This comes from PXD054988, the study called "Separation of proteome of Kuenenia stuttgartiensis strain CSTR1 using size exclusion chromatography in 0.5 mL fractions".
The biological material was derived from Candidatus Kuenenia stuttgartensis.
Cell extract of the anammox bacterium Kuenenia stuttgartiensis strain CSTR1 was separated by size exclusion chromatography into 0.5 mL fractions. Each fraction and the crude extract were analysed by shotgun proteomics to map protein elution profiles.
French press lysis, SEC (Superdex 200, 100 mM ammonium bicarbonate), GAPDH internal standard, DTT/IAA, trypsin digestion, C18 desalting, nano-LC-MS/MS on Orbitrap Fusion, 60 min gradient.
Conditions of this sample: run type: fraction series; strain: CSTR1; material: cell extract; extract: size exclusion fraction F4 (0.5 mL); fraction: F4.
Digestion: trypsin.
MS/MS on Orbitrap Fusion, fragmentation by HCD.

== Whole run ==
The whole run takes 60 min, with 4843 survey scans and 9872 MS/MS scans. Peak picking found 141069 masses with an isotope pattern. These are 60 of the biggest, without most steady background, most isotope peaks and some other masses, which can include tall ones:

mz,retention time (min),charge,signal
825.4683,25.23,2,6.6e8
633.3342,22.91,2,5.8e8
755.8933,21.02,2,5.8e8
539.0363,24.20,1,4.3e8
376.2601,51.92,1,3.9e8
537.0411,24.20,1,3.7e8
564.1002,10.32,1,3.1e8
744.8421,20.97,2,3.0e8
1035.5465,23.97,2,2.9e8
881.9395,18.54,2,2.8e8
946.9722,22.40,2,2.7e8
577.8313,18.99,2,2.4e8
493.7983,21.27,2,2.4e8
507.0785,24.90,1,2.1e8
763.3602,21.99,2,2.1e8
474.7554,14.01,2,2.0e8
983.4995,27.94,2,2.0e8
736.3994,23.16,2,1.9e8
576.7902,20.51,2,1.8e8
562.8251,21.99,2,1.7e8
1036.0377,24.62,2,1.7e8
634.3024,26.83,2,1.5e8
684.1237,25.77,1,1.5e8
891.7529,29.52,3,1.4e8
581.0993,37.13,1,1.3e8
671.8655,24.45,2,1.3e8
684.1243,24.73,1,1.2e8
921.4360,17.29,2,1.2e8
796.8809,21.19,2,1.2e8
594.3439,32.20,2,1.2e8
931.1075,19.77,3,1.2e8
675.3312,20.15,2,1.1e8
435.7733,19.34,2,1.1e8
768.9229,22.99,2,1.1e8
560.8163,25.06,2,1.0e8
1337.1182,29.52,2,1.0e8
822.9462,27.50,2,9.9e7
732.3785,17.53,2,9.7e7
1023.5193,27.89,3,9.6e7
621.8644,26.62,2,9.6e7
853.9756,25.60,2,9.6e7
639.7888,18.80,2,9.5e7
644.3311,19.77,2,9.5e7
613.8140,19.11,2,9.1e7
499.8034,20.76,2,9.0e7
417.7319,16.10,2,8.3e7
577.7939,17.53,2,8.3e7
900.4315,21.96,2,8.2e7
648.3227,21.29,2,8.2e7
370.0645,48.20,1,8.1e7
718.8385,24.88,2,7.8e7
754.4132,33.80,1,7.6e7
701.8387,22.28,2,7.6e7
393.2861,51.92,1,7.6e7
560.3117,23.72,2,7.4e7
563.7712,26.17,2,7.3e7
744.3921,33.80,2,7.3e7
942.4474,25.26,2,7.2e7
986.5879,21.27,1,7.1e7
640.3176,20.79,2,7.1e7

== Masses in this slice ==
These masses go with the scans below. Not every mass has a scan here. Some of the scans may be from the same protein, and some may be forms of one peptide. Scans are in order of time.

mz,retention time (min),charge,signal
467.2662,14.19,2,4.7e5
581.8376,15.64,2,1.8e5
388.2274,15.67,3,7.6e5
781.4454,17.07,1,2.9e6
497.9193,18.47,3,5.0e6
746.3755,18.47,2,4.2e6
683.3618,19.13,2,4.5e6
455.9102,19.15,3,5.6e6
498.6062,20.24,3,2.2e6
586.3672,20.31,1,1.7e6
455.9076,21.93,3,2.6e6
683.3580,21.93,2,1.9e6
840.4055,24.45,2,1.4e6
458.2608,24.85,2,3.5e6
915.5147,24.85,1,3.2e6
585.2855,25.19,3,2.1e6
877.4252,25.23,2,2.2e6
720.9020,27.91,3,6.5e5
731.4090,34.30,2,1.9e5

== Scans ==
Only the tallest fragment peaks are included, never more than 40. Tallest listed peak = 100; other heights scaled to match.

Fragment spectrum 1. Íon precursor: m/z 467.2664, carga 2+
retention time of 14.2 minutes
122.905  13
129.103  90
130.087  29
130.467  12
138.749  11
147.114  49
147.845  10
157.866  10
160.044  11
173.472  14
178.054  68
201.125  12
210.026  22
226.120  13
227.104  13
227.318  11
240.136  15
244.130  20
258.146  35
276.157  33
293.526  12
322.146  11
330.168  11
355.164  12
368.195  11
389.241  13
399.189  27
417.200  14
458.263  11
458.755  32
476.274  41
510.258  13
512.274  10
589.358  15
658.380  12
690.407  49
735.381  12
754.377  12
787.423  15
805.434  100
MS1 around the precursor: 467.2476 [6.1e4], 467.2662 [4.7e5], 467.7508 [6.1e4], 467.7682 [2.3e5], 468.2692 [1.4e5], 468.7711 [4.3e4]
Interpreted peaks: y1 147.11 | y2 276.16 | y3 389.24 | y4 476.27 | y5 589.36 | y6 690.41 | y7 805.43 | b2 244.13 | b4 458.26 | b6 658.38 | b7 787.42 | y1-H2O 129.10 | y1-NH3 130.09 | y2-H2O 258.15 | b2-H2O 226.12 | b2-NH3 227.10 | precursor-NH3(2+) 458.76 | int(IS) 201.13 | int(DTI) 330.17 | int(DTIS) 417.20
Top candidate: KDTISIEK, 99%

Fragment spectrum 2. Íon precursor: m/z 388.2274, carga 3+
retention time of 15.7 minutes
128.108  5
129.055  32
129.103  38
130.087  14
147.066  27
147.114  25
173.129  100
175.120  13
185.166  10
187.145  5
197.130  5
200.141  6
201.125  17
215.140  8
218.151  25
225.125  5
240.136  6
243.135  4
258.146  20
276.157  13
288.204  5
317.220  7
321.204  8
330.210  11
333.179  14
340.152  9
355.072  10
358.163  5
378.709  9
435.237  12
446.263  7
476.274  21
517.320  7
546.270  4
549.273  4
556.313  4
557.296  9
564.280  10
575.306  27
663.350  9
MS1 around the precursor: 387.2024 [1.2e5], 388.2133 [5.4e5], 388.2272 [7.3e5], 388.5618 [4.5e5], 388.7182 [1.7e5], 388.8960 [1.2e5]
Against scan 1, this peptide measures about 229.14 Da heavier. Shared peaks include scan 1's y1, y2 and y4.
Interpreted peaks: y1 147.11 | y2 276.16 | y4 476.27 | y1-H2O 129.10 | y1-NH3 130.09 | y2-H2O 258.15 | b5-H2O 556.31 | b5-NH3 557.30 | b7-H2O(2+) 378.71
Top candidate: TKKDTISIEK, 85%; or another sequence or form, 15%

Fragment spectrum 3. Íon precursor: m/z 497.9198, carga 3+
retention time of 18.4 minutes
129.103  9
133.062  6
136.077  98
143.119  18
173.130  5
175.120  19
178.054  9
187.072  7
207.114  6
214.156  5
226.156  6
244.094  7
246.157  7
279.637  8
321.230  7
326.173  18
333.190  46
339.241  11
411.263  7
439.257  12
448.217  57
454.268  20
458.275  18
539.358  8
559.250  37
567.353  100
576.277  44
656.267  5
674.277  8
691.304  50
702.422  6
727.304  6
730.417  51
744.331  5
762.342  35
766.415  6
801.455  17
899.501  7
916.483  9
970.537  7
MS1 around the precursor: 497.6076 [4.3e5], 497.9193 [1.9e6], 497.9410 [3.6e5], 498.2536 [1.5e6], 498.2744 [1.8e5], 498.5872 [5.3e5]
Interpreted peaks: y1 175.12 | y2 246.16 | y3 333.19 | y4 448.22 | y5 576.28 | y6 691.30 | y7 762.34 | b2 226.16 | b3 339.24 | b4 454.27 | b5 567.35 | b6 730.42 | b7 801.46 | b8 916.48 | y5-NH3 559.25 | y5-H2O(2+) 279.64 | y6-NH3 674.28 | y7-H2O 744.33 | b3-H2O 321.23 | a5 539.36 | a6 702.42 | int(AD) 187.07 | int(DQ) 244.09 | int(PID) 326.17 | int(PIDI) 439.26 | immonium Y 136.08
Top candidate: KPIDIYADQDSAR, 99%

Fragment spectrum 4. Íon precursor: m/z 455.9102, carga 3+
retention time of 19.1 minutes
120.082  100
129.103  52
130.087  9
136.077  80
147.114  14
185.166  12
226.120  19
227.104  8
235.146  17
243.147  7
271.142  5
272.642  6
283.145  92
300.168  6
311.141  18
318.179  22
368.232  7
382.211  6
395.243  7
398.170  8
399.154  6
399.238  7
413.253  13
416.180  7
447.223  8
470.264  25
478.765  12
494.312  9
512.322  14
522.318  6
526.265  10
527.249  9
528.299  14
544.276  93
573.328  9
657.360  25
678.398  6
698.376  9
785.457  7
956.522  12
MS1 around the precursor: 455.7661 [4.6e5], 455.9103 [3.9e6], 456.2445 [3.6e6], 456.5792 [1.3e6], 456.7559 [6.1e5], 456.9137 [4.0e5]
Interpreted peaks: y1 147.11 | y3 318.18 | y4 447.22 | y5 544.28 | y5(2+) 272.64 | y6 657.36 | y7 785.46 | y9 956.52 | y9(2+) 478.77 | y10(2+) 528.30 | b2 311.14 | y1-H2O 129.10 | y1-NH3 130.09 | y2-H2O 243.15 | y3-H2O 300.17 | y5-H2O 526.27 | y5-NH3 527.25 | a2 283.15 | a3 382.21 | int(PE) 227.10 | int(VGN) 271.14 | int(PEGN) 398.17 | int(VGNK) 399.24 | int(GNKL) 413.25 | immonium F 120.08 | immonium Y 136.08
Top candidate: FYVGNKLPEGNK, 99%

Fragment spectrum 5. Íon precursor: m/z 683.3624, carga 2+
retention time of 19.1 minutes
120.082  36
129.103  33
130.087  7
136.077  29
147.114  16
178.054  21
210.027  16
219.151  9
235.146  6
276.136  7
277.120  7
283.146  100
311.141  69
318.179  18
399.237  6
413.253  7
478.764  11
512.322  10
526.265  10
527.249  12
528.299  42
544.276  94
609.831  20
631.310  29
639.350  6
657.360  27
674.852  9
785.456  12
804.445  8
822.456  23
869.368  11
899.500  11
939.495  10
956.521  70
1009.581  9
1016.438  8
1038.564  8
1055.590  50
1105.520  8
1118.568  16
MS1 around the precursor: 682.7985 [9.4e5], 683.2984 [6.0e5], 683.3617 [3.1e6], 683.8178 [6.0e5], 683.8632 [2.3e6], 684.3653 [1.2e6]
The same neutral mass as scan 4, at another charge and at about the same time. The peaks in common include scan 4's y1, y3, y5, y6, y7, y9, y9(2+) and y10(2+).
Interpreted peaks: y1 147.11 | y3 318.18 | y5 544.28 | y6 657.36 | y7 785.46 | y8 899.50 | y9 956.52 | y9(2+) 478.76 | y10 1055.59 | y10(2+) 528.30 | y11(2+) 609.83 | b2 311.14 | b7 822.46 | y1-H2O 129.10 | y1-NH3 130.09 | y5-H2O 526.27 | y5-NH3 527.25 | y6-H2O 639.35 | y9-NH3 939.50 | y10-NH3 1038.56 | b7-H2O 804.45 | a2 283.15 | precursor-NH3(2+) 674.85 | int(VGNK) 399.24 | int(GNKL) 413.25 | immonium F 120.08 | immonium Y 136.08
Top candidate: FYVGNKLPEGNK, 99%

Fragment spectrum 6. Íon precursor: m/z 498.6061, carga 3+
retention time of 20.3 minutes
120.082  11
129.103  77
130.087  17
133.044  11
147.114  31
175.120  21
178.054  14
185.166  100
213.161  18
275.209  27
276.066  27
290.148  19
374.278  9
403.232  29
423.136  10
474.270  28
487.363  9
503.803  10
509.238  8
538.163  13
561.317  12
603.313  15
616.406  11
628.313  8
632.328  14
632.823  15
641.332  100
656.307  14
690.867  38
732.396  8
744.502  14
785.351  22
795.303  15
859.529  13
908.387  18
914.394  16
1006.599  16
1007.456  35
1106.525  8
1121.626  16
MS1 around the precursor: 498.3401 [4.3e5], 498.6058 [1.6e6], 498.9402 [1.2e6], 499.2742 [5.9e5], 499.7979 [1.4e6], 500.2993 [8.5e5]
Interpreted peaks: y1 147.11 | y2 275.21 | y3 374.28 | y4 487.36 | y5 616.41 | y6 744.50 | y7 859.53 | y8 1006.60 | y8(2+) 503.80 | y9 1121.63 | y9(2+) 561.32 | y10(2+) 641.33 | y11(2+) 690.87 | b2 213.16 | b8 1007.46 | y1-H2O 129.10 | y1-NH3 130.09 | y10-H2O(2+) 632.33 | y10-NH3(2+) 632.82 | a2 185.17 | int(C(+57.02)D) 276.07 | int(C(+57.02)DF) 423.14 | int(C(+57.02)DFD) 538.16 | immonium F 120.08 | immonium C(cam) 133.04
Top candidate: LVC(+57.02)DFDKELVKK, 99%

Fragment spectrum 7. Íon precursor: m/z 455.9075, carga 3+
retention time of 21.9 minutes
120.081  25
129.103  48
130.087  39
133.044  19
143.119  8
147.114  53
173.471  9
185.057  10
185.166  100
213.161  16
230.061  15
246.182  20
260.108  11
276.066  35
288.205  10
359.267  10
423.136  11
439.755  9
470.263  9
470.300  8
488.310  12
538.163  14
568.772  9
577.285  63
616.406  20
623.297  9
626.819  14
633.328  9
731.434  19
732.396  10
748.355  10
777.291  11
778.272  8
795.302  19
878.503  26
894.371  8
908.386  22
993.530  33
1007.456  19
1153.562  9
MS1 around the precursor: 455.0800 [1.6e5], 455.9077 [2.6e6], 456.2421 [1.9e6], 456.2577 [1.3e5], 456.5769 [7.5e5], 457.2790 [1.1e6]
Relative to scan 6, this peptide measures about 128.10 Da lighter. Shared peaks include that scan's b2, b8 and y1. Shifted by that mass: scan 6's y3 to 246.18 (y2 here), y4 to 359.27 (y3 here), y5 to 488.31 (y4 here), y6 to 616.41 (y5 here), y7 to 731.43 (y6 here).
Interpreted peaks: y1 147.11 | y2 246.18 | y3 359.27 | y4 488.31 | y5 616.41 | y6 731.43 | y7 878.50 | y7(2+) 439.76 | y8 993.53 | y9 1153.56 | y9(2+) 577.29 | y10(2+) 626.82 | b2 213.16 | b8 1007.46 | y1-H2O 129.10 | y1-NH3 130.09 | y4-H2O 470.30 | y9-NH3(2+) 568.77 | a2 185.17 | int(VC(+57.02)) 260.11 | int(C(+57.02)D) 276.07 | int(C(+57.02)DF) 423.14 | int(C(+57.02)DFD) 538.16 | immonium F 120.08 | immonium C(cam) 133.04
Top candidate: LVC(+57.02)DFDKELVK, 99%

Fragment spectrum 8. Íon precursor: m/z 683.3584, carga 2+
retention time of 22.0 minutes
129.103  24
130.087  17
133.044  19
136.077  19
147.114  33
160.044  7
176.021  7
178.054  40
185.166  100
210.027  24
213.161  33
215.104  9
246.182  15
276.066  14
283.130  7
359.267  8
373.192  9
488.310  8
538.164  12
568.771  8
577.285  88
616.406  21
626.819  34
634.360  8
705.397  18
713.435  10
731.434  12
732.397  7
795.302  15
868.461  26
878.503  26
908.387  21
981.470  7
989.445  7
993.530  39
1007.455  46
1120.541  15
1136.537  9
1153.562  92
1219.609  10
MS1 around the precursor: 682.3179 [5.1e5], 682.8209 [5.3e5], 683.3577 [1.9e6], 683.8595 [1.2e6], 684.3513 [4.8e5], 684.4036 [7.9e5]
The same neutral mass as scan 7, in a different charge state and at about the same time. Shared peaks include scan 7's y4, y5, y6, y7, y8, y9, y9(2+) and y10(2+).
Interpreted peaks: y1 147.11 | y2 246.18 | y3 359.27 | y4 488.31 | y5 616.41 | y6 731.43 | y7 878.50 | y8 993.53 | y9 1153.56 | y9(2+) 577.29 | y10(2+) 626.82 | b2 213.16 | b3 373.19 | b8 1007.46 | b9 1120.54 | b10 1219.61 | y1-H2O 129.10 | y1-NH3 130.09 | y9-NH3 1136.54 | y9-NH3(2+) 568.77 | b8-H2O 989.45 | a2 185.17 | int(C(+57.02)D) 276.07 | int(C(+57.02)DFD) 538.16 | immonium C(cam) 133.04
Top candidate: LVC(+57.02)DFDKELVK, 99%

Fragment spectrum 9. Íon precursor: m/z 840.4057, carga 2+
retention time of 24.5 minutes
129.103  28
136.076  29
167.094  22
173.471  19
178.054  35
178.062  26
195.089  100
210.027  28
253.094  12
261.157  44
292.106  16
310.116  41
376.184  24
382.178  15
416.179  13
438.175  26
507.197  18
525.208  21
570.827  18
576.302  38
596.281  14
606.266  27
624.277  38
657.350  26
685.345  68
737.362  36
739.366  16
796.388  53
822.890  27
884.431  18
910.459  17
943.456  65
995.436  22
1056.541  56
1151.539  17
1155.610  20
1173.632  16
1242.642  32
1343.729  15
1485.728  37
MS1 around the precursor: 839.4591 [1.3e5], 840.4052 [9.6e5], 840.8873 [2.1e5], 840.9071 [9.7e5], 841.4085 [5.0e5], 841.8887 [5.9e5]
Interpreted peaks: y2 261.16 | y3 376.18 | y5 576.30 | y6 739.37 | y7 796.39 | y8 943.46 | y9 1056.54 | y10 1155.61 | y11 1242.64 | y13 1485.73 | b2 195.09 | b3 310.12 | b4 438.18 | b5 525.21 | b6 624.28 | b7 737.36 | b8 884.43 | b11(2+) 596.28 | y1-H2O 129.10 | b3-H2O 292.11 | b5-H2O 507.20 | b6-H2O 606.27 | a2 167.09 | int(HD) 253.09 | immonium Y 136.08
Top candidate: GHDQSVIFGYSLDNK, 99%

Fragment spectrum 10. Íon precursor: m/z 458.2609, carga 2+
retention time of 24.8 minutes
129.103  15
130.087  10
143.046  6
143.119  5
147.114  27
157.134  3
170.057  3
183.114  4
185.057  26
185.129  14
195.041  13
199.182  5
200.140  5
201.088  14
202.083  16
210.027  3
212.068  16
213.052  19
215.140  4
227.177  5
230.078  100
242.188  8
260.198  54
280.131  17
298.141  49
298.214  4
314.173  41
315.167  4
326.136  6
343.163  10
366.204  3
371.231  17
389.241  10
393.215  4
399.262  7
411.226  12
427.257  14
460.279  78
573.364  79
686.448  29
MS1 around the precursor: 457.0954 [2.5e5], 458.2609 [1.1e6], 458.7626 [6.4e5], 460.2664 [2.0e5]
Interpreted peaks: y1 147.11 | y2 260.20 | y3 389.24 | y4 460.28 | y5 573.36 | y6 686.45 | b2 230.08 | b3 343.16 | y1-H2O 129.10 | y1-NH3 130.09 | y2-H2O 242.19 | y3-H2O 371.23 | b2-H2O 212.07 | b2-NH3 213.05 | b3-NH3 326.14 | a2 202.08 | a3 315.17 | int(LA-CO) 157.13 | int(LA) 185.13 | int(IL-CO) 199.18 | int(AE) 201.09 | int(IL) 227.18 | int(ILA) 298.21 | int(LAE) 314.17 | int(ILAE) 427.26
Top candidate: DNILAEIK, 99%

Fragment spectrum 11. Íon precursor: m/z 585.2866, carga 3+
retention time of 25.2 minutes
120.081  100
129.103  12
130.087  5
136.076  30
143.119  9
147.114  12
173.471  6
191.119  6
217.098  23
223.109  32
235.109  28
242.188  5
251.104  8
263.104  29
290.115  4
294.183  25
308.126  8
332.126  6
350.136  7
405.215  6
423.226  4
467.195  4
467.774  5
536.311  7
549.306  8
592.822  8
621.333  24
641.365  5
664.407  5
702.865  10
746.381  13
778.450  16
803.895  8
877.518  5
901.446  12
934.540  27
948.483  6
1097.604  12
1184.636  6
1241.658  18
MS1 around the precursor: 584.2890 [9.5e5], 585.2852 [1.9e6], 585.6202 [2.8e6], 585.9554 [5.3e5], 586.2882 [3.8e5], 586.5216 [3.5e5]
Interpreted peaks: y1 147.11 | y2 294.18 | y3 423.23 | y4 536.31 | y5 664.41 | y6 778.45 | y7 877.52 | y8 934.54 | y8(2+) 467.77 | y9 1097.60 | y9(2+) 549.31 | y10 1184.64 | y10(2+) 592.82 | y11 1241.66 | y11(2+) 621.33 | y12(2+) 702.87 | y13(2+) 746.38 | y14(2+) 803.90 | b2 263.10 | b3 350.14 | y1-H2O 129.10 | y1-NH3 130.09 | y3-H2O 405.22 | b3-H2O 332.13 | a2 235.11 | int(SY-CO) 223.11 | int(KL) 242.19 | int(SY) 251.10 | int(SYG-H2O) 290.12 | int(SYG) 308.13 | immonium F 120.08 | immonium Y 136.08
Top candidate: FDSYGSYGVNKLEFK, 99%

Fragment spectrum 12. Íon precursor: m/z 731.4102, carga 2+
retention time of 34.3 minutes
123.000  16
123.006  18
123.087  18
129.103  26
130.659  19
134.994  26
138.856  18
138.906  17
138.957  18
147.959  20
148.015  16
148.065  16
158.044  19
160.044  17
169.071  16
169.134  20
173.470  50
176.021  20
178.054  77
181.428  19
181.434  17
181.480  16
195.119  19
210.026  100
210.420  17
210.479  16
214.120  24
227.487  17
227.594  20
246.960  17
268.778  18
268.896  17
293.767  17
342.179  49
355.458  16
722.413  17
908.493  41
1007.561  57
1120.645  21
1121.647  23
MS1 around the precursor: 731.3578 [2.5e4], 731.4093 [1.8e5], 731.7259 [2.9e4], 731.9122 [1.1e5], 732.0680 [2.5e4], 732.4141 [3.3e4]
Interpreted peaks: y6 722.41 | y7 908.49 | y8 1007.56 | y9 1120.65 | b2 214.12 | b3 342.18 | y1-H2O 129.10 | y9+i 1121.65
Top candidate: VNQIVWDLSFLK, 90%

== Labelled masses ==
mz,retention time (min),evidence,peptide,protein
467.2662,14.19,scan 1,KDTISIEK,DUF4340 domain-containing protein (Q1Q2S8)
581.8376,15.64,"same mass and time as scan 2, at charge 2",TKKDTISIEK,DUF4340 domain-containing protein (Q1Q2S8)
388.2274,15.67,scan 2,TKKDTISIEK,DUF4340 domain-containing protein (Q1Q2S8)
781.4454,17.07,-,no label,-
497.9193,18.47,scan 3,KPIDIYADQDSAR,DUF4340 domain-containing protein (Q1Q2S8)
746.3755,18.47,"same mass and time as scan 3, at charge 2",KPIDIYADQDSAR,DUF4340 domain-containing protein (Q1Q2S8)
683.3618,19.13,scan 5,FYVGNKLPEGNK,DUF4340 domain-containing protein (Q1Q2S8)
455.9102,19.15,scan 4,FYVGNKLPEGNK,DUF4340 domain-containing protein (Q1Q2S8)
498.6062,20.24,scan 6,LVC(+57.02)DFDKELVKK,DUF4340 domain-containing protein (Q1Q2S8)
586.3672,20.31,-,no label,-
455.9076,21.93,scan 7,LVC(+57.02)DFDKELVK,DUF4340 domain-containing protein (Q1Q2S8)
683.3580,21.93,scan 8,LVC(+57.02)DFDKELVK,DUF4340 domain-containing protein (Q1Q2S8)
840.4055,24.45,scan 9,GHDQSVIFGYSLDNK,DUF4340 domain-containing protein (Q1Q2S8)
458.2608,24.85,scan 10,DNILAEIK,DUF4340 domain-containing protein (Q1Q2S8)
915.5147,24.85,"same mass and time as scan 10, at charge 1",DNILAEIK,DUF4340 domain-containing protein (Q1Q2S8)
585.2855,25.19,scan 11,FDSYGSYGVNKLEFK,DUF4340 domain-containing protein (Q1Q2S8)
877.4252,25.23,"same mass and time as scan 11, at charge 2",FDSYGSYGVNKLEFK,DUF4340 domain-containing protein (Q1Q2S8)
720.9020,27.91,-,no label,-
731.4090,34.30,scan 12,VNQIVWDLSFLK,DUF4340 domain-containing protein (Q1Q2S8)

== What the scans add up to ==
- Scans 1, 2, 3, 4, 5, 6, 7, 8, 9, 10, 11 and 12: 10 peptides of DUF4340 domain-containing protein (KsCSTR_20450, Q1Q2S8, Kuenenia stuttgartiensis). These scans cover residues 280-294, 310-317, 331-355, 365-377, 424-435, 469-480 and 521-532 of its 809 residues.